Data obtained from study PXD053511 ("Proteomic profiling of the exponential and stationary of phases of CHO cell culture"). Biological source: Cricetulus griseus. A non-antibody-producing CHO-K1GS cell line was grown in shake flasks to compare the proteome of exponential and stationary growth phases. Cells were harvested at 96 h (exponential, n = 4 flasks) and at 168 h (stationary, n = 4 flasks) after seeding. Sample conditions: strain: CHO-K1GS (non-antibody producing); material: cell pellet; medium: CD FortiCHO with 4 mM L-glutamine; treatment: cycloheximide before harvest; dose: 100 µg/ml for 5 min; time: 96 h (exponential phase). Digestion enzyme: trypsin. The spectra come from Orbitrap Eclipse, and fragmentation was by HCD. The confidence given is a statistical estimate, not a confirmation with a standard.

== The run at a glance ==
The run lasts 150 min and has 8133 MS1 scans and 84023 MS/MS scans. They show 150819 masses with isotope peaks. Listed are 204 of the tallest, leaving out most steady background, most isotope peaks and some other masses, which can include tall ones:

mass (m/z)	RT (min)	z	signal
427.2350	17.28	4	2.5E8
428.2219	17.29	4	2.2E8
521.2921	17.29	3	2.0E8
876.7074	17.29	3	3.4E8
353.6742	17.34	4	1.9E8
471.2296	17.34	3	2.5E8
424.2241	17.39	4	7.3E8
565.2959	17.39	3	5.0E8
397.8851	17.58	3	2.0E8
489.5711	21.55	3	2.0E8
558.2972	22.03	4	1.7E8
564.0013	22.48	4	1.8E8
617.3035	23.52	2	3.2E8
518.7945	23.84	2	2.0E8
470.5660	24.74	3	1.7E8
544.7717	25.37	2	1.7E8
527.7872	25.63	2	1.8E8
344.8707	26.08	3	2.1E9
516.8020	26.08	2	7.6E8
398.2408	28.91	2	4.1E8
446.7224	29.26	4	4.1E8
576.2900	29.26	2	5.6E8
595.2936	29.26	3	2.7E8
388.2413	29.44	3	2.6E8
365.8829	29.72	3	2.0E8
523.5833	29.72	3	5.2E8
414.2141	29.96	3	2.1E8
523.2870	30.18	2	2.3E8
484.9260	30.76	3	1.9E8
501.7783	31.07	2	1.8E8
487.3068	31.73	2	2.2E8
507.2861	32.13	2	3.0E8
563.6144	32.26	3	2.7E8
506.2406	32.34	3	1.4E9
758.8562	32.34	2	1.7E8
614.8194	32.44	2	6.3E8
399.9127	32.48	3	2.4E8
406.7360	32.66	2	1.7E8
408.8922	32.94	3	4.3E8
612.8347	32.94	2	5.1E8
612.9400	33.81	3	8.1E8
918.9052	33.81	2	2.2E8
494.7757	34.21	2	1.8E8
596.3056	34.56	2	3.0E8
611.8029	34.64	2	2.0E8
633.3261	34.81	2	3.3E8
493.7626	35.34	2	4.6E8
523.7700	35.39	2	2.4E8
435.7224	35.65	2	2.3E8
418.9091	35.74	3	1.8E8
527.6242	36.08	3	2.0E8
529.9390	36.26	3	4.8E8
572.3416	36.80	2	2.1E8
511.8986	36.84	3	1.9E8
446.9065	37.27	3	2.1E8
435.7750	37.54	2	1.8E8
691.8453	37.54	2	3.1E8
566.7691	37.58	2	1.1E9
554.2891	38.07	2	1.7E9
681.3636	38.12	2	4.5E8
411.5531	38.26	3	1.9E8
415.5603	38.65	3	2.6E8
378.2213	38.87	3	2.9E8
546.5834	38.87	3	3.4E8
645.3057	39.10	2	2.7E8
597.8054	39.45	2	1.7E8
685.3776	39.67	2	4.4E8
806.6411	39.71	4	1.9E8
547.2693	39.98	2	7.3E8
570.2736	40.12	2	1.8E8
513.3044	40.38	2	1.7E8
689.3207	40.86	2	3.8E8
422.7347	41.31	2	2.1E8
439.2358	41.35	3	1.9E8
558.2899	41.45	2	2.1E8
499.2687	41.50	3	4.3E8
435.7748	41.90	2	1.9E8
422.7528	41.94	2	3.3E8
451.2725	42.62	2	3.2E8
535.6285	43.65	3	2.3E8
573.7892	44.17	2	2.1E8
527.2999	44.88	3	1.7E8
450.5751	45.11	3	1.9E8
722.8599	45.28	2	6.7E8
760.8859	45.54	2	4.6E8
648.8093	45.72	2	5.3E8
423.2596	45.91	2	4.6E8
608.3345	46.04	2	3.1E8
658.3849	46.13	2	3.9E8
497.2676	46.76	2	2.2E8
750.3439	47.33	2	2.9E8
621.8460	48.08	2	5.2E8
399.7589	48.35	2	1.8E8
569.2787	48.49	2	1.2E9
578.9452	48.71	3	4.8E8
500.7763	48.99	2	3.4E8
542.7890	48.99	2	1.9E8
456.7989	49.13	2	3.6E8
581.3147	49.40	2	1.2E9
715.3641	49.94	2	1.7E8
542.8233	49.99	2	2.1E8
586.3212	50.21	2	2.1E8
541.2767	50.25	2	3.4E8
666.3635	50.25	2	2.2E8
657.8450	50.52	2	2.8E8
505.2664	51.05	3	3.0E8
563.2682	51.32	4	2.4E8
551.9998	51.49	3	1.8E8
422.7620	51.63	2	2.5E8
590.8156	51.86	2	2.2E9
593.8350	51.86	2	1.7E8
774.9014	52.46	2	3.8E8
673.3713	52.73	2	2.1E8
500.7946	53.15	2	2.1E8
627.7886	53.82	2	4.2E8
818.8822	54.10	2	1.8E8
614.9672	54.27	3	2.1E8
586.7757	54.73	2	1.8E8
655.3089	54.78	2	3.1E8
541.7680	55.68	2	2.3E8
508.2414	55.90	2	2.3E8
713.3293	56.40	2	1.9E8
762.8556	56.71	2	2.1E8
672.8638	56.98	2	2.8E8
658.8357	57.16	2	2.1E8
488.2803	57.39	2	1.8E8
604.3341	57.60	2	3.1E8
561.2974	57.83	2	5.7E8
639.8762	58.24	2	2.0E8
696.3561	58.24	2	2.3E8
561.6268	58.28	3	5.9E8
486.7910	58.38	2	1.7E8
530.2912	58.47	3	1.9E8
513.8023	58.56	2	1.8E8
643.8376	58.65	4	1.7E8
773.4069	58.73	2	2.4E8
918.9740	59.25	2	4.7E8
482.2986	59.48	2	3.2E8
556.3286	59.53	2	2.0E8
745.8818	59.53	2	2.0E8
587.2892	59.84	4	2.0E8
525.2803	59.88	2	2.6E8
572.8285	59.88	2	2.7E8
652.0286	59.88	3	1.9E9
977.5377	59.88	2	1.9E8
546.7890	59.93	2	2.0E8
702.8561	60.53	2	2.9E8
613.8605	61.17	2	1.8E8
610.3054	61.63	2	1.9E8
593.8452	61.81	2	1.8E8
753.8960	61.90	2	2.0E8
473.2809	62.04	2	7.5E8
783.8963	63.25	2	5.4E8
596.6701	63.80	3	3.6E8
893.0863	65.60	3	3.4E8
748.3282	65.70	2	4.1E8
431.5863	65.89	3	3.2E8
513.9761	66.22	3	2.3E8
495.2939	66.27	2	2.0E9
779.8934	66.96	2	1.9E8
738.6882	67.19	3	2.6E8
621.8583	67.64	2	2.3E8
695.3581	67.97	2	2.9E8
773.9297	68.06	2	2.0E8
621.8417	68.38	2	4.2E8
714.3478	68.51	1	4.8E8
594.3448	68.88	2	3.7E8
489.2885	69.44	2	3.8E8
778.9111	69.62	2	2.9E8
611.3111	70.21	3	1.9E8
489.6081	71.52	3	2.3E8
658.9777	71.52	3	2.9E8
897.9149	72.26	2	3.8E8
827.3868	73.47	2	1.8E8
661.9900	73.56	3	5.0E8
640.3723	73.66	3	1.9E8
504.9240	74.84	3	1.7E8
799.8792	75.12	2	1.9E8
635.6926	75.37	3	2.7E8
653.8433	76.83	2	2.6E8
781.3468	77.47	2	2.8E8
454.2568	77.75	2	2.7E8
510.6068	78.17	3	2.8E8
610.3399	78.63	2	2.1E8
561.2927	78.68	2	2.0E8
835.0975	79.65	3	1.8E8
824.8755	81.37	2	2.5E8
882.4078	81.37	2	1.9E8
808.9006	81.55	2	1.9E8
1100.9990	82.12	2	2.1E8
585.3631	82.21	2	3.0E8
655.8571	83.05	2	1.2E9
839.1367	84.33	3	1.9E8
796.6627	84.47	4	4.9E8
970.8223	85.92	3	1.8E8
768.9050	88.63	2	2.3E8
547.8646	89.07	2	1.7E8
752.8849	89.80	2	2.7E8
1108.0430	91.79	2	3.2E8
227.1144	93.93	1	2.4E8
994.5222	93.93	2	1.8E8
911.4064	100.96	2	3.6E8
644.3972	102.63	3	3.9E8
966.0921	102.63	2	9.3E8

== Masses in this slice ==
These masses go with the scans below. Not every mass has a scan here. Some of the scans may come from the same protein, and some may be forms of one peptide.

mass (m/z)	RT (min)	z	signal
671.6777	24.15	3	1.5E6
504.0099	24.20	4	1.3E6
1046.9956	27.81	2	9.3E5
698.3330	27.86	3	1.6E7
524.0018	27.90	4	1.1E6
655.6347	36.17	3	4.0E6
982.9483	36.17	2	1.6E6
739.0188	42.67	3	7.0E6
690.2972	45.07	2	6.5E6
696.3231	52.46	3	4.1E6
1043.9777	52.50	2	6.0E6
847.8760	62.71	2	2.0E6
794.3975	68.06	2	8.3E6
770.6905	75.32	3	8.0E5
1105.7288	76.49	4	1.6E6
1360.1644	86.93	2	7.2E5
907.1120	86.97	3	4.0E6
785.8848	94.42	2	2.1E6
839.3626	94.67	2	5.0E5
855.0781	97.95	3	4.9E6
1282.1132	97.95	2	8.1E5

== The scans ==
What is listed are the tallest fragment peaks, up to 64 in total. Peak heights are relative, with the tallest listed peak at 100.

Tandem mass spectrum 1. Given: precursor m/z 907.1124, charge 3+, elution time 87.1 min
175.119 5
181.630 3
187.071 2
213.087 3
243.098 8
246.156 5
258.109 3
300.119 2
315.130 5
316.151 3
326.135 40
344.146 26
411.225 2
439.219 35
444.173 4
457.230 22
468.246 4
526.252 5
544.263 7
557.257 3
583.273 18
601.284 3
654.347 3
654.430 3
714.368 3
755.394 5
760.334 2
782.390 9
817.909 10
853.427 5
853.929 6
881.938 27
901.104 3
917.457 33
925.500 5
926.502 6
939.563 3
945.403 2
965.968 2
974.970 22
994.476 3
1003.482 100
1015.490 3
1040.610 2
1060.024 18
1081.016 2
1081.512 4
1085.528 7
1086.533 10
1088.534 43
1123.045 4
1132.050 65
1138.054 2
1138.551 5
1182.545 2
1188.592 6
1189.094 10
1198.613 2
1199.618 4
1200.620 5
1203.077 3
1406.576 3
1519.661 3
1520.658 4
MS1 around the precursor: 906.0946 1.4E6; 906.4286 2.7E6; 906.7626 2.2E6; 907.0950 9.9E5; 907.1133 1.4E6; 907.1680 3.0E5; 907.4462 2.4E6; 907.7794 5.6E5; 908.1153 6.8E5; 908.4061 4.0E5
Annotated peaks: 175.119 (y1) | 782.390 (y16(2+)) | 817.909 (y17(2+)) | 853.427 (y18(2+)) | 881.938 (y19(2+)) | 917.457 (y20(2+)) | 974.970 (y21(2+)) | 1003.482 (y22(2+)) | 1060.024 (y23(2+)) | 1088.534 (y24(2+)) | 1132.050 (y25(2+)) | 1188.592 (y26(2+)) | 243.098 (b2) | 344.146 (b3) | 457.230 (b4) | 544.263 (b5) | 601.284 (b6) | 714.368 (b7) | 965.968 (y21-H2O(2+)) | 994.476 (y22-H2O(2+)) | 1123.045 (y25-H2O(2+)) | 326.135 (b3-H2O) | 439.219 (b4-H2O) | 526.252 (b5-H2O) | 583.273 (b6-H2O) | 316.151 (a3) | 901.104 (parent-H2O(3+)) | 853.929 (y18(2+) M+1) | 1189.094 (y26(2+) M+1)
Possible identities:
1. [Acetyl]-AETLSGLGDAGAAGAAAVSSAASETETRR 90%
Protein: Scaffold attachment factor B1 isoform X2 (Safb, A0A9J7FZ43)
Looks chimeric with: ADQELMTYSHDNIIC[Carbamidomethyl]GITSVSFSK/3 at m/z 906.09, with 187.071 (b2) | 315.130 (b3) | 444.173 (b4) | 468.246 (y4) | 557.257 (b5) | 654.347 (y6) | 755.394 (y7) | 925.500 (y9) | 1085.528 (y10) | 1198.613 (y11)

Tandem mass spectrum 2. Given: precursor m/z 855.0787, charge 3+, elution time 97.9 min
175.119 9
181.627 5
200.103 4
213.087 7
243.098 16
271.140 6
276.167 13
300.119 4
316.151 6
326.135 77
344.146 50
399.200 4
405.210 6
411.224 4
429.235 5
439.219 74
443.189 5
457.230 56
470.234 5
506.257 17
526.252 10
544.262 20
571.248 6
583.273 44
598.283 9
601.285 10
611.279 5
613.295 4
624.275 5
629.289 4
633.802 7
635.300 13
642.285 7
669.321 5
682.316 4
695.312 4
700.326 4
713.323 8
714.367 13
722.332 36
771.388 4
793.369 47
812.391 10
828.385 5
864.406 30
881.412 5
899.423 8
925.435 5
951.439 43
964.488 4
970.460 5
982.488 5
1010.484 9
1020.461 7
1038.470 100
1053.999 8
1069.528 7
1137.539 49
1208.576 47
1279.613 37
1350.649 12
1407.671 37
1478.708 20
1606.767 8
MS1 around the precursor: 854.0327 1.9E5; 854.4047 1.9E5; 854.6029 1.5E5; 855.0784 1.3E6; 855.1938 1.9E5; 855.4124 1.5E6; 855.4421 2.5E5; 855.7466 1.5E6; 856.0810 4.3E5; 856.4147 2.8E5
Compared with scan 1, this peptide measures about 156.10 Da lighter. Shared peaks include scan 1's b2, b3, b4, b5, b6, b7 and y1. Shifted by that mass, divided by the ion's charge: scan 1's y22(2+) to 925.435 (y21(2+) here), y24(2+) to 1010.484 (y23(2+) here), y25(2+) to 1053.999 (y24(2+) here).
Annotated peaks: 175.119 (y1) | 276.167 (y2) | 405.210 (y3) | 506.257 (y4) | 635.300 (y5) | 722.332 (y6) | 793.369 (y7) | 864.406 (y8) | 951.439 (y9) | 1038.470 (y10) | 1137.539 (y11) | 1208.576 (y12) | 1279.613 (y13) | 1350.649 (y14) | 1407.671 (y15) | 1478.708 (y16) | 1606.767 (y18) | 925.435 (y21(2+)) | 1010.484 (y23(2+)) | 1053.999 (y24(2+)) | 243.098 (b2) | 344.146 (b3) | 457.230 (b4) | 544.262 (b5) | 601.285 (b6) | 714.367 (b7) | 771.388 (b8) | 1020.461 (y10-H2O) | 326.135 (b3-H2O) | 439.219 (b4-H2O) | 526.252 (b5-H2O) | 583.273 (b6-H2O) | 316.151 (a3) | 429.235 (a4) | 200.103 (internal-AGA) | 271.140 (internal-AGAA)
Possible identities:
1. [Acetyl]-AETLSGLGDAGAAGAAAVSSAASETETR 99%
Protein: Scaffold attachment factor B1 isoform X2 (Safb, A0A9J7FZ43)

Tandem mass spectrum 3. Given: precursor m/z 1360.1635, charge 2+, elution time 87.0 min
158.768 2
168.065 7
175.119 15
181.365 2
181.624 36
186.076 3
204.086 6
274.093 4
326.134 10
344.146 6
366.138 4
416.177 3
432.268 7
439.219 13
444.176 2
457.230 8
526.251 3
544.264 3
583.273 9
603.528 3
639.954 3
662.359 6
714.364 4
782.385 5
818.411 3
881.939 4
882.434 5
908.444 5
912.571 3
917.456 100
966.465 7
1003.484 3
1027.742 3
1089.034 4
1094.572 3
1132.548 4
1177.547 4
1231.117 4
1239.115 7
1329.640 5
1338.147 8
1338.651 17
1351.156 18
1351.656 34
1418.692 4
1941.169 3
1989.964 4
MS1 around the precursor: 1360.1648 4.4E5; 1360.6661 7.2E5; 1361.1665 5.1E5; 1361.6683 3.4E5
The same neutral mass as scan 1, in a different charge state and at about the same time. The peaks in common include scan 1's b4, b5, b7, y1, y16(2+), y19(2+), y20(2+) and y22(2+).
Annotated peaks: 175.119 (y1) | 432.268 (y3) | 662.359 (y5) | 782.385 (y16(2+)) | 881.939 (y19(2+)) | 917.456 (y20(2+)) | 1003.484 (y22(2+)) | 1239.115 (y27(2+)) | 344.146 (b3) | 457.230 (b4) | 544.264 (b5) | 714.364 (b7) | 1177.547 (y11-NH3) | 1418.692 (y14-NH3) | 908.444 (y20-H2O(2+)) | 966.465 (y21-NH3(2+)) | 326.134 (b3-H2O) | 439.219 (b4-H2O) | 526.251 (b5-H2O) | 583.273 (b6-H2O) | 1351.156 (parent-H2O(2+)) | 1351.656 (parent-NH3(2+)) | 882.434 (y19(2+) M+1)
Possible identities:
1. [Acetyl]-AETLSGLGDAGAAGAAAVSSAASETETRR 90%
Protein: Scaffold attachment factor B1 isoform X2 (Safb, A0A9J7FZ43)

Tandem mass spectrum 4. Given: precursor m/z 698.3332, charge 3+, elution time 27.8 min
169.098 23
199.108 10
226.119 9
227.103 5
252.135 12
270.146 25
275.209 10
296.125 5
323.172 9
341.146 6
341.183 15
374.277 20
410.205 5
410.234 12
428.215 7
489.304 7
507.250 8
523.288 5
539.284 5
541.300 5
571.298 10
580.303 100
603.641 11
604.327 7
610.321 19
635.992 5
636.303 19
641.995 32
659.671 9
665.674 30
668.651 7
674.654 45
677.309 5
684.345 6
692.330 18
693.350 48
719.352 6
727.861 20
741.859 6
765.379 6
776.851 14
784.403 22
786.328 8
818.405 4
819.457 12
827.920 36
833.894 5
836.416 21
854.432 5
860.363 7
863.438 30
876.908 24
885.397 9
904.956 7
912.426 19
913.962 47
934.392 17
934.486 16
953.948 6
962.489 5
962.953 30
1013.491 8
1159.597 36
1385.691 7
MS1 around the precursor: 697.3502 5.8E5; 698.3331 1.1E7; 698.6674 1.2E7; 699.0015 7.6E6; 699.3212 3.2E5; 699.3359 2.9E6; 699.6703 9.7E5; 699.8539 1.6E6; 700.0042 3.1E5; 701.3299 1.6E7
Annotated peaks: 275.209 (y2) | 374.277 (y3) | 489.304 (y4) | 604.327 (y5) | 819.457 (y7) | 410.234 (y7(2+)) | 934.486 (y8) | 1159.597 (y10) | 580.303 (y10(2+)) | 1385.691 (y12) | 693.350 (y12(2+)) | 776.851 (y13(2+)) | 876.908 (y15(2+)) | 912.426 (y16(2+)) | 962.953 (y17(2+)) | 674.654 (y18(3+)) | 169.098 (b2) | 270.146 (b3) | 341.183 (b4) | 428.215 (b5) | 541.300 (b6) | 934.392 (b9) | 860.363 (b16(2+)) | 571.298 (y10-H2O(2+)) | 684.345 (y12-H2O(2+)) | 727.861 (y13-H3PO4(2+)) | 784.403 (y14-H3PO4(2+)) | 827.920 (y15-H3PO4(2+)) | 863.438 (y16-H3PO4(2+)) | 913.962 (y17-H3PO4(2+)) | 953.948 (y17-H2O(2+)) | 962.489 (y18-H3PO4(2+)) | 252.135 (b3-H2O) | 323.172 (b4-H2O) | 410.205 (b5-H2O) | 523.288 (b6-H2O) | 610.321 (b7-H3PO4) | 836.416 (b9-H3PO4) | 665.674 (parent-H3PO4(3+)) | 692.330 (parent-H2O(3+)) | 199.108 (internal-PT) | 226.119 (internal-PQ) | 227.103 (internal-PE) | 341.146 (internal-PQD)
Possible identities:
1. APTASLS[Phospho]PEPQDSKDDVKK 99%
Protein: Scaffold attachment factor B1 isoform X2 (Safb, A0A9J7FZ43)

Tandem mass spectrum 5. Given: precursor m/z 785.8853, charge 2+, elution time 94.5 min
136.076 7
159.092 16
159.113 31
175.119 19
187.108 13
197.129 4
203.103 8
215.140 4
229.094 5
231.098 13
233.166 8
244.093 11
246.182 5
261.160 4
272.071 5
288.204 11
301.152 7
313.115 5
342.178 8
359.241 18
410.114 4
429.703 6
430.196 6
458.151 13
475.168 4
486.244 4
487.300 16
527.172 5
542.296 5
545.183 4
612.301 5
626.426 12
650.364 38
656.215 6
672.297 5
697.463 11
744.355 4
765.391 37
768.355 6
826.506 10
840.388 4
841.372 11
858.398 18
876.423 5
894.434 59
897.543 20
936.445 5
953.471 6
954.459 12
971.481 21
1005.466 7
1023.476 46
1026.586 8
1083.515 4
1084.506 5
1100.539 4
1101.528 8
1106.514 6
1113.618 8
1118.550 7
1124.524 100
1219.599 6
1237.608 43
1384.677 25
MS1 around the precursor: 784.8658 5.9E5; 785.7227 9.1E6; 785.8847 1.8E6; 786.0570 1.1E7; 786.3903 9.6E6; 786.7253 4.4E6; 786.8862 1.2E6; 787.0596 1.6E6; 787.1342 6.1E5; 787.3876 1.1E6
Annotated peaks: 246.182 (y2) | 626.426 (y6) | 697.463 (y7) | 826.506 (y8) | 897.543 (y9) | 1026.586 (y10) | 1113.618 (y11) | 272.071 (b2) | 458.151 (b3) | 545.183 (b4) | 527.172 (b4-H2O) | 656.215 (b5-H2O) | 159.092 (immonium W)
Possible identities:
1. C[Carbamidomethyl]Q[Ammonia-loss]WSEAEAPLAVVK 40%
Protein: Scaffold attachment factor B1 isoform X2 (Safb, A0A9J7FZ43), if the peptide is right

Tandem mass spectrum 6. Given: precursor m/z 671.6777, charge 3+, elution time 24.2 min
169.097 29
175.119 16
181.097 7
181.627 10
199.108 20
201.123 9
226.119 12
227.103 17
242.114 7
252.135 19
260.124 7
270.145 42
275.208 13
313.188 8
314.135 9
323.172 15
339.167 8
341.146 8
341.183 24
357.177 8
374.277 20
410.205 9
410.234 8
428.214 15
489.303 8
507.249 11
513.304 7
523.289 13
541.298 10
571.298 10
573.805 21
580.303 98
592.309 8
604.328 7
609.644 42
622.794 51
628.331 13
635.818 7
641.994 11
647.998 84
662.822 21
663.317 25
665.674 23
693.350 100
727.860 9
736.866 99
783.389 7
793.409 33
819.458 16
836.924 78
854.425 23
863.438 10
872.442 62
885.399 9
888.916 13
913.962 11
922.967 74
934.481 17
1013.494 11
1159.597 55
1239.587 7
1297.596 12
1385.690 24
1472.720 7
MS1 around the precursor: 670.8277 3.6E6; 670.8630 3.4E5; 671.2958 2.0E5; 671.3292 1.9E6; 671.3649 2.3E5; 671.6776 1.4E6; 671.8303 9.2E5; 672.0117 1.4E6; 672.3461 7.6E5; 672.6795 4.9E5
Against scan 4, the neutral mass is about 79.97 Da lighter. Recurring here: that scan's y5, y7, y7(2+), y8, y10, y10(2+), y12 and y12(2+). Shifted by that mass, divided by the ion's charge: that scan's b9 to 854.425, y13(2+) to 736.866, y15(2+) to 836.924, y16(2+) to 872.442, y17(2+) to 922.967.
Annotated peaks: 275.208 (y2) | 374.277 (y3) | 489.303 (y4) | 604.328 (y5) | 819.458 (y7) | 410.234 (y7(2+)) | 934.481 (y8) | 1159.597 (y10) | 580.303 (y10(2+)) | 1385.690 (y12) | 693.350 (y12(2+)) | 1472.720 (y13) | 736.866 (y13(2+)) | 793.409 (y14(2+)) | 836.924 (y15(2+)) | 872.442 (y16(2+)) | 922.967 (y17(2+)) | 647.998 (y18(3+)) | 169.097 (b2) | 270.145 (b3) | 341.183 (b4) | 428.214 (b5) | 541.298 (b6) | 628.331 (b7) | 854.425 (b9) | 571.298 (y10-H2O(2+)) | 635.818 (y11-H2O(2+)) | 727.860 (y13-H2O(2+)) | 863.438 (y16-H2O(2+)) | 913.962 (y17-H2O(2+)) | 252.135 (b3-H2O) | 323.172 (b4-H2O) | 410.205 (b5-H2O) | 523.289 (b6-H2O) | 313.188 (a4) | 513.304 (a6) | 665.674 (parent-H2O(3+)) | 181.097 (internal-PT-H2O) | 199.108 (internal-PT) | 201.123 (internal-SL) | 226.119 (internal-PQ) | 227.103 (internal-PE) | 242.114 (internal-TAS-H2O) | 260.124 (internal-TAS) | 314.135 (internal-SPE) | 341.146 (internal-PQD) | 357.177 (internal-PTAS)
Possible identities:
1. APTASLSPEPQDSKDDVKK 99%
Protein: Scaffold attachment factor B1 isoform X2 (Safb, A0A9J7FZ43)

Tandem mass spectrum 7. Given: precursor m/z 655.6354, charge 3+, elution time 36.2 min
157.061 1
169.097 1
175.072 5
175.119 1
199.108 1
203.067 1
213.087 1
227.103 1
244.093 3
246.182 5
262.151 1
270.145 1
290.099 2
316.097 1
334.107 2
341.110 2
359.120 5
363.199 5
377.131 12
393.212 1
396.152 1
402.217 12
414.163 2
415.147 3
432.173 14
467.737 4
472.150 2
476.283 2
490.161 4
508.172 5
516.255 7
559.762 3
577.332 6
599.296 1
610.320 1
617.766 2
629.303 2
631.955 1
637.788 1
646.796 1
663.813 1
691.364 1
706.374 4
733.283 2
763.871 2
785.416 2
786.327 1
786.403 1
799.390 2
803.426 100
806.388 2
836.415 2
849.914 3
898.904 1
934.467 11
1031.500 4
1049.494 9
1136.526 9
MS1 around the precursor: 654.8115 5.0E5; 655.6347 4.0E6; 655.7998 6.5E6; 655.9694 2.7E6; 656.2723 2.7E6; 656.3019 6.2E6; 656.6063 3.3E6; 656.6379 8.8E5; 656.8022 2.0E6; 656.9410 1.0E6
Against scan 4, the neutral mass is about 128.09 Da lighter. The peaks in common include that scan's b2 and b3. Moved by the same mass, divided by the ion's charge: that scan's y3 to 246.182 (y2 here), y7 to 691.364 (y6 here), y8 to 806.388 (y7 here), y10 to 1031.500 (y9 here), y10(2+) to 516.255 (y9(2+) here).
Annotated peaks: 246.182 (y2) | 691.364 (y6) | 806.388 (y7) | 1031.500 (y9) | 516.255 (y9(2+)) | 629.303 (y11(2+)) | 898.904 (y16(2+)) | 631.955 (y17(3+)) | 169.097 (b2) | 270.145 (b3) | 663.813 (y12-H3PO4(2+)) | 763.871 (y14-H3PO4(2+)) | 799.390 (y15-H3PO4(2+)) | 849.914 (y16-H3PO4(2+)) | 610.320 (b7-H3PO4) | 836.415 (b9-H3PO4)
Possible identities:
1. APTASLS[Phospho]PEPQDSKDDVK 85%
Protein: Scaffold attachment factor B1 isoform X2 (Safb, A0A9J7FZ43)

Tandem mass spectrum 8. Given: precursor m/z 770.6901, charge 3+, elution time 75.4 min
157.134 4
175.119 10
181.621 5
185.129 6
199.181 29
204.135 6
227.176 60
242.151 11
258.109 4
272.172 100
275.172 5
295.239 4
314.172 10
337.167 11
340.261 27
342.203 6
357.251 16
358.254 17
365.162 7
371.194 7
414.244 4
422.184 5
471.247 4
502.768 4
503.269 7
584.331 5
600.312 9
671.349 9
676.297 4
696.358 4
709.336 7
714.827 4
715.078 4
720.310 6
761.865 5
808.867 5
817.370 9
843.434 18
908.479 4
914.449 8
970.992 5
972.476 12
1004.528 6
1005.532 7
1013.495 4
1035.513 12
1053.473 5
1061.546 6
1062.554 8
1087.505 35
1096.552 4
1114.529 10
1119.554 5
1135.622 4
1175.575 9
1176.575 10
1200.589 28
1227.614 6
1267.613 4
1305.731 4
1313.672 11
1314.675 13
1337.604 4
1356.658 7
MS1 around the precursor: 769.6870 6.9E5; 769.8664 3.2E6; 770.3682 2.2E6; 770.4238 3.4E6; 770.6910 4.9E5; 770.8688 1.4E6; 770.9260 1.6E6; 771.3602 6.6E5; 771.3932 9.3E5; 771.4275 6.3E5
Annotated peaks: no ion series assigned
Possible identities: none found
Part of the spectrum fits: ILIIDEATANVDPR/2 at m/z 770.42, with 175.119 (y1) | 227.176 (b2) | 272.172 (y2) | 340.261 (b3) | 600.312 (y5) | 671.349 (y6) | 843.434 (y8) | 972.476 (y9) | 1087.505 (y10) | 1200.589 (y11) | 1313.672 (y12)

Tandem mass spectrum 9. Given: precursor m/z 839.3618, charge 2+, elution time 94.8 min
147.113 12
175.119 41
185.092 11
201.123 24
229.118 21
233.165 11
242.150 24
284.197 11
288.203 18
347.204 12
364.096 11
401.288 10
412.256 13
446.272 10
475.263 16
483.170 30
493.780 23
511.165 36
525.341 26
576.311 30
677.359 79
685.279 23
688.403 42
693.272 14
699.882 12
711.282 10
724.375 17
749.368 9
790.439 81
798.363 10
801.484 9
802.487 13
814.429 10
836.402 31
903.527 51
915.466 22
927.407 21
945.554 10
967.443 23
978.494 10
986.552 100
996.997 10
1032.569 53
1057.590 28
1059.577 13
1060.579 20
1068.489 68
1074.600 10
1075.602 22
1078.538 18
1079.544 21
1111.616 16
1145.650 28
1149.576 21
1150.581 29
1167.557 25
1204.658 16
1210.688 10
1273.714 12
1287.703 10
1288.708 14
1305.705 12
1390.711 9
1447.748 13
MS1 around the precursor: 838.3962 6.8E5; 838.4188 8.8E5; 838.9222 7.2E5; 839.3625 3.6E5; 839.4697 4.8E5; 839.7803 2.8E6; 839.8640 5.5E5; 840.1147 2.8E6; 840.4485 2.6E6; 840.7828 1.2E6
Annotated peaks: 147.113 (y1) | 749.368 (y7) | 836.402 (y8) | 967.443 (y9) | 1068.489 (y10) | 1167.557 (y11) | 364.096 (b3) | 511.165 (b4) | 711.282 (b6) | 693.272 (b6-H2O) | 483.170 (a4)
Possible identities:
1. C[Pyro-carbamidomethyl]YGFVTMSTAEEATK 70%
Protein: Scaffold attachment factor B1 isoform X2 (Safb, A0A9J7FZ43), if the peptide is right

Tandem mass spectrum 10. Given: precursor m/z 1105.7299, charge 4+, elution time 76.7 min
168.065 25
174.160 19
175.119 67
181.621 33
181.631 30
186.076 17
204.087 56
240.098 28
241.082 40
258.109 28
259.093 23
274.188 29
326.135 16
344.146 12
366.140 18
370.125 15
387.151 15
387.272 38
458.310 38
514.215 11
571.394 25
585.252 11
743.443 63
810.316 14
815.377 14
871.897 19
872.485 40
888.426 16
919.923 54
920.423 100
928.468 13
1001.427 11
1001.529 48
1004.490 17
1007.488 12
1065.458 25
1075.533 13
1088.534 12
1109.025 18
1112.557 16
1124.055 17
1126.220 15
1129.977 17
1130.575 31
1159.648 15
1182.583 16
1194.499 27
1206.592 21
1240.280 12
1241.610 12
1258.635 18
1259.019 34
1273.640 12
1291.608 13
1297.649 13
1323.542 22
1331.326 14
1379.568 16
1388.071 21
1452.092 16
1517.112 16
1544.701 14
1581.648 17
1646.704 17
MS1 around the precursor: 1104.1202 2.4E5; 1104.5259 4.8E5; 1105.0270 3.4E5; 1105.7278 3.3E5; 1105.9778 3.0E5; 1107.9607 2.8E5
Annotated peaks: 175.119 (y1) | 274.188 (y2) | 387.272 (y3) | 458.310 (y4) | 571.394 (y5) | 743.443 (y7) | 872.485 (y8) | 1001.529 (y9) | 1130.575 (y10) | 1258.635 (y11) | 815.377 (b7) | 928.468 (b8) | 1075.533 (b9) | 1291.608 (b11) | 871.897 (b15(2+)) | 1065.458 (b18(2+)) | 1129.977 (b19(2+)) | 1194.499 (b20(2+)) | 1259.019 (b21(2+)) | 1323.542 (b22(2+)) | 1452.092 (b24(2+)) | 1112.557 (y10-H2O) | 1241.610 (y11-NH3) | 240.098 (internal-EQ-H2O) | 241.082 (internal-EE-H2O) | 258.109 (internal-EQ) | 259.093 (internal-EE) | 387.151 (internal-EEQ)
Possible identities:
1. KLAEEEDLFESC[Carbamidomethyl]GHPEEEEEEEQEEEQEEEGDLALVR selected as M+1 99%
Protein: Scaffold attachment factor B1 isoform X2 (Safb, A0A9J7FZ43)

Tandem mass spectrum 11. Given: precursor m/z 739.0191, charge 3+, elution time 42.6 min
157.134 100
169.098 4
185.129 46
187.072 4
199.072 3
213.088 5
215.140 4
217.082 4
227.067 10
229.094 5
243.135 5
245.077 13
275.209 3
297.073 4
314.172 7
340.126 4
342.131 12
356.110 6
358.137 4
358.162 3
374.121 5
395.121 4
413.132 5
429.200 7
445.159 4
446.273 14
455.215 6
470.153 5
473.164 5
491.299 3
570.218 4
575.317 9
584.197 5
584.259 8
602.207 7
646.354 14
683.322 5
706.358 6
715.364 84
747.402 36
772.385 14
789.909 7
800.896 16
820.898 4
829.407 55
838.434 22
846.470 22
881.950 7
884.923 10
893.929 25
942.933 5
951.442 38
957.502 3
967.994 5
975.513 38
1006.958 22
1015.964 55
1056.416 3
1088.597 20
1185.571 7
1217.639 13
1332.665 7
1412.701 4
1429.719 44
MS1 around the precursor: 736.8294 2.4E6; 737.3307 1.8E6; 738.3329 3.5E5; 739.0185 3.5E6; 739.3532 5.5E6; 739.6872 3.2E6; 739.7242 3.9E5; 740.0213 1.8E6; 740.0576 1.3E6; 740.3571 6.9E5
Annotated peaks: 275.209 (y2) | 446.273 (y4) | 575.317 (y5) | 646.354 (y6) | 747.402 (y7) | 846.470 (y8) | 975.513 (y9) | 1088.597 (y10) | 1217.639 (y11) | 1332.665 (y12) | 1429.719 (y13) | 715.364 (y13(2+)) | 772.385 (y14(2+)) | 800.896 (y15(2+)) | 829.407 (y16(2+)) | 893.929 (y17(2+)) | 951.442 (y18(2+)) | 1015.964 (y19(2+)) | 185.129 (b2) | 314.172 (b3) | 429.200 (b4) | 957.502 (y9-H2O) | 1412.701 (y13-NH3) | 706.358 (y13-H2O(2+)) | 820.898 (y16-NH3(2+)) | 884.923 (y17-H2O(2+)) | 942.933 (y18-NH3(2+)) | 1006.958 (y19-H2O(2+)) | 157.134 (a2) | 187.072 (internal-EG) | 213.088 (internal-PD) | 215.140 (internal-IE-CO) | 217.082 (internal-ED-CO) | 227.067 (internal-ED-H2O) | 229.094 (internal-GGN) | 243.135 (internal-IE) | 245.077 (internal-ED) | 342.131 (internal-PDE) | 356.110 (internal-EDE-H2O) | 358.137 (internal-EGGN) | 358.162 (internal-IED) | 374.121 (internal-EDE) | 455.215 (internal-PDEI) | 584.259 (internal-PDEIE) | 683.322 (internal-PDEIEV)
Possible identities:
1. AIEDEGGNPDEIEVTAEGNKK 99%
Protein: Scaffold attachment factor B1 isoform X2 (Safb, A0A9J7FZ43)

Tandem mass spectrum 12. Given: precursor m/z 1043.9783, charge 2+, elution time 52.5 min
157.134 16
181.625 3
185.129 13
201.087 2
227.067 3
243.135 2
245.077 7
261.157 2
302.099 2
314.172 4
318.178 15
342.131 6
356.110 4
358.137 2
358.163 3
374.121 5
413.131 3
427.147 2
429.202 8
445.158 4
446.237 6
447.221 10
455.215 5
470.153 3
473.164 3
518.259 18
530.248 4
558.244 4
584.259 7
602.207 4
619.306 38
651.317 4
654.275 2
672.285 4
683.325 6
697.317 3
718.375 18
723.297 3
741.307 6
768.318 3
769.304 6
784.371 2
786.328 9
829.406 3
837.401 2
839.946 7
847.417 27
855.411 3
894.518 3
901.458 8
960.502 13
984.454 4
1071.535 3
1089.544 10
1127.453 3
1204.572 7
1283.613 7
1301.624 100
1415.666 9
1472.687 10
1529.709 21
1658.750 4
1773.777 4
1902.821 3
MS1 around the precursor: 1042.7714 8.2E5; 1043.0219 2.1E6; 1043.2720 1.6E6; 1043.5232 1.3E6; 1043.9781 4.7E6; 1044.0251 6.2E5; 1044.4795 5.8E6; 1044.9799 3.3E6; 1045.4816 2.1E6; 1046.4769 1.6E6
Relative to scan 11, the neutral mass is about 128.09 Da lighter. Recurring here: that scan's b2, b3 and b4. Moved by the same mass: scan 11's y4 to 318.178 (y3 here), y5 to 447.221 (y4 here), y6 to 518.259 (y5 here), y7 to 619.306 (y6 here), y8 to 718.375 (y7 here).
Annotated peaks: 261.157 (y2) | 318.178 (y3) | 447.221 (y4) | 518.259 (y5) | 619.306 (y6) | 718.375 (y7) | 847.417 (y8) | 960.502 (y9) | 1089.544 (y10) | 1204.572 (y11) | 1301.624 (y12) | 651.317 (y12(2+)) | 1415.666 (y13) | 1472.687 (y14) | 1529.709 (y15) | 1658.750 (y16) | 1773.777 (y17) | 1902.821 (y18) | 185.129 (b2) | 314.172 (b3) | 429.202 (b4) | 558.244 (b5) | 672.285 (b7) | 786.328 (b8) | 1127.453 (b11) | 829.406 (y8-H2O) | 1071.535 (y10-H2O) | 1283.613 (y12-H2O) | 654.275 (b7-H2O) | 768.318 (b8-H2O) | 769.304 (b8-NH3) | 157.134 (a2) | 530.248 (a5) | 201.087 (internal-AE) | 227.067 (internal-ED-H2O) | 243.135 (internal-IE) | 245.077 (internal-ED) | 302.099 (internal-DEG) | 342.131 (internal-PDE) | 356.110 (internal-EDE-H2O) | 358.137 (internal-EGGN) | 358.163 (internal-IED) | 374.121 (internal-EDE) | 455.215 (internal-PDEI) | 584.259 (internal-PDEIE) | 683.325 (internal-PDEIEV)
Possible identities:
1. AIEDEGGNPDEIEVTAEGNK 99%
Protein: Scaffold attachment factor B1 isoform X2 (Safb, A0A9J7FZ43)

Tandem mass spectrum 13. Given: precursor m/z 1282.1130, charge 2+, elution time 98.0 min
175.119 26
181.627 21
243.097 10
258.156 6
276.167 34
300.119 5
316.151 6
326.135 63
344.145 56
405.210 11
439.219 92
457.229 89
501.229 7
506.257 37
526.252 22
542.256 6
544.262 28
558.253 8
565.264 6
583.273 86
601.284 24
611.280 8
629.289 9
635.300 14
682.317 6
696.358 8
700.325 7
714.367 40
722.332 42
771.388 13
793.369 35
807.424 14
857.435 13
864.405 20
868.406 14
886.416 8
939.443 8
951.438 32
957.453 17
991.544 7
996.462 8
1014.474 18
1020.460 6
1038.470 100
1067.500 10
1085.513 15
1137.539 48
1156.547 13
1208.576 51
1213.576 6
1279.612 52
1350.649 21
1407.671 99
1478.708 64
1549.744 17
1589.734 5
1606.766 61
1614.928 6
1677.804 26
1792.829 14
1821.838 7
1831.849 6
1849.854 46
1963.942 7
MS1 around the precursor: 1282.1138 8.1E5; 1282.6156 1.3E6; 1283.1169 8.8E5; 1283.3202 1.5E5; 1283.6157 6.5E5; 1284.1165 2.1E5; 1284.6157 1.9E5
Same neutral mass as scan 2, at another charge and at about the same time. Recurring here: scan 2's y10, y11, y12, y13, y14, y15, y16 and y18.
Annotated peaks: 175.119 (y1) | 276.167 (y2) | 405.210 (y3) | 506.257 (y4) | 635.300 (y5) | 722.332 (y6) | 793.369 (y7) | 864.405 (y8) | 951.438 (y9) | 1038.470 (y10) | 1137.539 (y11) | 1208.576 (y12) | 1279.612 (y13) | 1350.649 (y14) | 1407.671 (y15) | 1478.708 (y16) | 1549.744 (y17) | 1606.766 (y18) | 1677.804 (y19) | 1792.829 (y20) | 1849.854 (y21) | 243.097 (b2) | 344.145 (b3) | 457.229 (b4) | 544.262 (b5) | 601.284 (b6) | 714.367 (b7) | 771.388 (b8) | 886.416 (b9) | 957.453 (b10) | 1014.474 (b11) | 1085.513 (b12) | 1156.547 (b13) | 1213.576 (b14) | 258.156 (y2-H2O) | 1020.460 (y10-H2O) | 1589.734 (y18-NH3) | 1831.849 (y21-H2O) | 326.135 (b3-H2O) | 439.219 (b4-H2O) | 526.252 (b5-H2O) | 583.273 (b6-H2O) | 696.358 (b7-H2O) | 868.406 (b9-H2O) | 939.443 (b10-H2O) | 996.462 (b11-H2O) | 1067.500 (b12-H2O) | 316.151 (a3)
Possible identities:
1. [Acetyl]-AETLSGLGDAGAAGAAAVSSAASETETR 99%
Protein: Scaffold attachment factor B1 isoform X2 (Safb, A0A9J7FZ43)

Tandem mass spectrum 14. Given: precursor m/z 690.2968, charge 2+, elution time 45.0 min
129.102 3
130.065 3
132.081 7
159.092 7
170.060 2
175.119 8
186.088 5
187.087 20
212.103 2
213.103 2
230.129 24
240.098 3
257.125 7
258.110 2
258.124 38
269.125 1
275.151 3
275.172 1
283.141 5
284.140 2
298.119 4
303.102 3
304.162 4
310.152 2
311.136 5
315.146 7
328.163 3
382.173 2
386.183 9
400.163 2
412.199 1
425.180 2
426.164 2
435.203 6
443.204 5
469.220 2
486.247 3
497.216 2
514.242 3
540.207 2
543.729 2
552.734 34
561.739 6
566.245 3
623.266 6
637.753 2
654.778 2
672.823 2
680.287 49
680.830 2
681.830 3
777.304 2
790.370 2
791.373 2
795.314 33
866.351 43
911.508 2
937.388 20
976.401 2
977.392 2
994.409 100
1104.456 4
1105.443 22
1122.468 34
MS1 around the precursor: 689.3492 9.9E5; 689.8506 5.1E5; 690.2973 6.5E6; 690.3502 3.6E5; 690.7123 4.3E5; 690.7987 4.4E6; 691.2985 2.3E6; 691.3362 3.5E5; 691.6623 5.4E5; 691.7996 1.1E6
Annotated peaks: 175.119 (y1) | 304.162 (y2) | 435.203 (y3) | 566.245 (y4) | 623.266 (y5) | 680.287 (y6) | 795.314 (y7) | 866.351 (y8) | 937.388 (y9) | 994.409 (y10) | 1122.468 (y11) | 561.739 (y11(2+)) | 654.778 (y12(2+)) | 258.124 (b2) | 386.183 (b3) | 443.204 (b4) | 514.242 (b5) | 777.304 (y7-H2O) | 976.401 (y10-H2O) | 977.392 (y10-NH3) | 1104.456 (y11-H2O) | 1105.443 (y11-NH3) | 552.734 (y11-H2O(2+)) | 497.216 (b5-NH3) | 230.129 (a2) | 486.247 (a5) | 186.088 (internal-QG) | 257.125 (internal-QGA) | 258.110 (internal-AAD) | 315.146 (internal-WQ) | 328.163 (internal-QGAA) | 159.092 (immonium W)
Possible identities:
1. AWQGAADGGMMER 99%
Protein: Scaffold attachment factor B1 isoform X2 (Safb, A0A9J7FZ43)

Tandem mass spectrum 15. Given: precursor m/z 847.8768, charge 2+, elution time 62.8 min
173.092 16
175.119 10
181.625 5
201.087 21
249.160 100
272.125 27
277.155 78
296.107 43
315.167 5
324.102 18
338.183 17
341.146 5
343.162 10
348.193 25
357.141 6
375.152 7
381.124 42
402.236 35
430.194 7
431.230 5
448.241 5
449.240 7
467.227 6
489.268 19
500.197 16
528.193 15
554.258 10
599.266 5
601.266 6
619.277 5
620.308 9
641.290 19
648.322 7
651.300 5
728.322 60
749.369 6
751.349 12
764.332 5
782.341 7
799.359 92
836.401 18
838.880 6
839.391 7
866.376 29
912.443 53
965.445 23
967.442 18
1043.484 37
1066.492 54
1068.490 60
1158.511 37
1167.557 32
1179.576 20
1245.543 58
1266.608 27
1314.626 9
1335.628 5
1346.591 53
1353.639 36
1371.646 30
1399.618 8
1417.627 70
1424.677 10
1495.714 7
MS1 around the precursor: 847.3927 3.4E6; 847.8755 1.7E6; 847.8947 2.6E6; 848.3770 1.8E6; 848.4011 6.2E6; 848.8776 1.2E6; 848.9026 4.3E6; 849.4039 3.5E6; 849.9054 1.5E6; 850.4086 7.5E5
Annotated peaks: 448.241 (y4) | 648.322 (y6) | 749.369 (y7) | 836.401 (y8) | 967.442 (y9) | 1068.490 (y10) | 1167.557 (y11) | 1314.626 (y12) | 1371.646 (y13) | 324.102 (b2) | 381.124 (b3) | 528.193 (b4) | 1353.639 (y13-H2O) | 296.107 (a2) | 500.197 (a4)
Possible identities:
1. C[Carbamidomethyl]YGFVTMSTAEEATK 99%
Protein: Scaffold attachment factor B1 isoform X2 (Safb, A0A9J7FZ43)
Looks chimeric with: YLATSDMLASSSEYR/2 at m/z 847.39, with 175.119 (y1) | 277.155 (b2) | 338.183 (y2) | 348.193 (b3) | 449.240 (b4) | 467.227 (y3) | 554.258 (y4) | 641.290 (y5) | 651.300 (b6) | 728.322 (y6) | 782.341 (b7) | 799.359 (y7) | 912.443 (y8) | 1043.484 (y9) | 1158.511 (y10) | 1245.543 (y11) | 1346.591 (y12) | 1417.627 (y13)

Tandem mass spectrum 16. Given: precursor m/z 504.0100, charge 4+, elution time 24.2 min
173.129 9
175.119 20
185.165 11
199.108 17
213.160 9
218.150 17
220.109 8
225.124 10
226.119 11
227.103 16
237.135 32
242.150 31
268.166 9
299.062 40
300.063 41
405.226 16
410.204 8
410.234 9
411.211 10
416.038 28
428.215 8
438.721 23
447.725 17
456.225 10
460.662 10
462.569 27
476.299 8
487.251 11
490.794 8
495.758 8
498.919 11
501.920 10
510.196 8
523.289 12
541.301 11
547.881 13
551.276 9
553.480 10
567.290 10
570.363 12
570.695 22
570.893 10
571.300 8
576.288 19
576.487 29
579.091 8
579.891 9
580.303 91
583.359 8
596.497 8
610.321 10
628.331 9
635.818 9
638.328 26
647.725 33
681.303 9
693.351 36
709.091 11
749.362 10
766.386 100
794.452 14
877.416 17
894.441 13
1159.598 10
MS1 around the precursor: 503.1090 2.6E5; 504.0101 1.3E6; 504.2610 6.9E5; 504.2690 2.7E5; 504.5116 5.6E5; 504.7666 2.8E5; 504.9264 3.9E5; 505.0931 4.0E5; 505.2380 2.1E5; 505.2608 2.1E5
Same neutral mass as scan 6, at another charge and at about the same time. The peaks in common include scan 6's b5, b6, b7, y7(2+), y10, y10(2+) and y12(2+).
Annotated peaks: 410.234 (y7(2+)) | 1159.598 (y10) | 580.303 (y10(2+)) | 693.351 (y12(2+)) | 462.569 (y12(3+)) | 428.215 (b5) | 541.301 (b6) | 628.331 (b7) | 571.300 (y10-H2O(2+)) | 635.818 (y11-H2O(2+)) | 410.204 (b5-H2O) | 523.289 (b6-H2O) | 610.321 (b7-H2O) | 242.150 (a3)
Possible identities:
1. APTASLSPEPQDSKDDVKK 90%
Protein: Scaffold attachment factor B1 isoform X2 (Safb, A0A9J7FZ43)

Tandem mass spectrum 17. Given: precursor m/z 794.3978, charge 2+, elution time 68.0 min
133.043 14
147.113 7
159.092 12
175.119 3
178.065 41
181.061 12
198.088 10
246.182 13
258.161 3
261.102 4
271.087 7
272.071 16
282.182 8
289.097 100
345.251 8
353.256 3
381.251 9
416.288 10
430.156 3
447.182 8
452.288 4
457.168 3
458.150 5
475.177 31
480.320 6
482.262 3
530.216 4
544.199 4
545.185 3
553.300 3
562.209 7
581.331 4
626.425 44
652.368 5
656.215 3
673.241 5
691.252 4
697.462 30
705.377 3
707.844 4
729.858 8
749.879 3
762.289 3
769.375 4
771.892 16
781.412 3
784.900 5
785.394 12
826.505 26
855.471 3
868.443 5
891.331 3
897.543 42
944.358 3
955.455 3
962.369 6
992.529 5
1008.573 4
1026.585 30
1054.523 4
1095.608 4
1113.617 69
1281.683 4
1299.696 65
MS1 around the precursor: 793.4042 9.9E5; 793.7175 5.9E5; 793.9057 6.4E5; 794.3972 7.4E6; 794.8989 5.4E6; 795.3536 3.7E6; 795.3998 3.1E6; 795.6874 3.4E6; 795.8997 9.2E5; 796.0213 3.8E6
Annotated peaks: 147.113 (y1) | 246.182 (y2) | 345.251 (y3) | 416.288 (y4) | 626.425 (y6) | 697.462 (y7) | 826.505 (y8) | 897.543 (y9) | 1026.585 (y10) | 1113.617 (y11) | 1299.696 (y12) | 289.097 (b2) | 475.177 (b3) | 562.209 (b4) | 691.252 (b5) | 762.289 (b6) | 891.331 (b7) | 962.369 (b8) | 1008.573 (y10-H2O) | 1095.608 (y11-H2O) | 1281.683 (y12-H2O) | 705.377 (y13-H2O(2+)) | 271.087 (b2-H2O) | 272.071 (b2-NH3) | 457.168 (b3-H2O) | 458.150 (b3-NH3) | 544.199 (b4-H2O) | 545.185 (b4-NH3) | 673.241 (b5-H2O) | 944.358 (b8-H2O) | 133.043 (a1) | 261.102 (a2) | 447.182 (a3) | 785.394 (parent-H2O(2+)) | 282.182 (internal-APL) | 381.251 (internal-PLAV) | 480.320 (internal-PLAVV) | 159.092 (immonium W)
Possible identities:
1. C[Carbamidomethyl]QWSEAEAPLAVVK 99%
Protein: Scaffold attachment factor B1 isoform X2 (Safb, A0A9J7FZ43)

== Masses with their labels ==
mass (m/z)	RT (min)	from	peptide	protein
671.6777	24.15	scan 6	APTASLSPEPQDSKDDVKK	Safb
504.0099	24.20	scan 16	APTASLSPEPQDSKDDVKK	Safb
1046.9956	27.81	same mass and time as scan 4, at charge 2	APTASLS[Phospho]PEPQDSKDDVKK	Safb
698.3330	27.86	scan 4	APTASLS[Phospho]PEPQDSKDDVKK	Safb
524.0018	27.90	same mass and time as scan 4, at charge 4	APTASLS[Phospho]PEPQDSKDDVKK	Safb
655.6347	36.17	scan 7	APTASLS[Phospho]PEPQDSKDDVK	Safb
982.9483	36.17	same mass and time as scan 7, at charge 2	APTASLS[Phospho]PEPQDSKDDVK	Safb
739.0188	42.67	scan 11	AIEDEGGNPDEIEVTAEGNKK	Safb
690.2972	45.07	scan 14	AWQGAADGGMMER	Safb
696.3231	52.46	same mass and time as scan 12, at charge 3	AIEDEGGNPDEIEVTAEGNK	Safb
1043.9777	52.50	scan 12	AIEDEGGNPDEIEVTAEGNK	Safb
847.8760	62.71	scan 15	C[Carbamidomethyl]YGFVTMSTAEEATK	Safb
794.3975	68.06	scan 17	C[Carbamidomethyl]QWSEAEAPLAVVK	Safb
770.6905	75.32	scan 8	unknown	-
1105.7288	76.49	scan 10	KLAEEEDLFESC[Carbamidomethyl]GHPEEEEEEEQEEEQEEEGDLALVR selected as M+1	Safb
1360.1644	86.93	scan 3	[Acetyl]-AETLSGLGDAGAAGAAAVSSAASETETRR	Safb
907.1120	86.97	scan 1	[Acetyl]-AETLSGLGDAGAAGAAAVSSAASETETRR	Safb
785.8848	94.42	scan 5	C[Carbamidomethyl]Q[Ammonia-loss]WSEAEAPLAVVK (only a guess)	Safb, if the peptide is right
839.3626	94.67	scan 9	C[Pyro-carbamidomethyl]YGFVTMSTAEEATK (uncertain)	Safb, if the peptide is right
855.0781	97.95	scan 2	[Acetyl]-AETLSGLGDAGAAGAAAVSSAASETETR	Safb
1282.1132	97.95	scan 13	[Acetyl]-AETLSGLGDAGAAGAAAVSSAASETETR	Safb

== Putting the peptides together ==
- Scans 1, 2, 3, 4, 6, 7, 10, 11, 12, 13, 14, 15, 16 and 17: 10 peptides of Scaffold attachment factor B1 isoform X2 (Safb, A0A9J7FZ43). These scans cover residues 2-30, 64-84, 253-289, 300-313, 359-377, 469-483 and 855-867 of its 938 residues. Scans 5 and 9 may belong here too.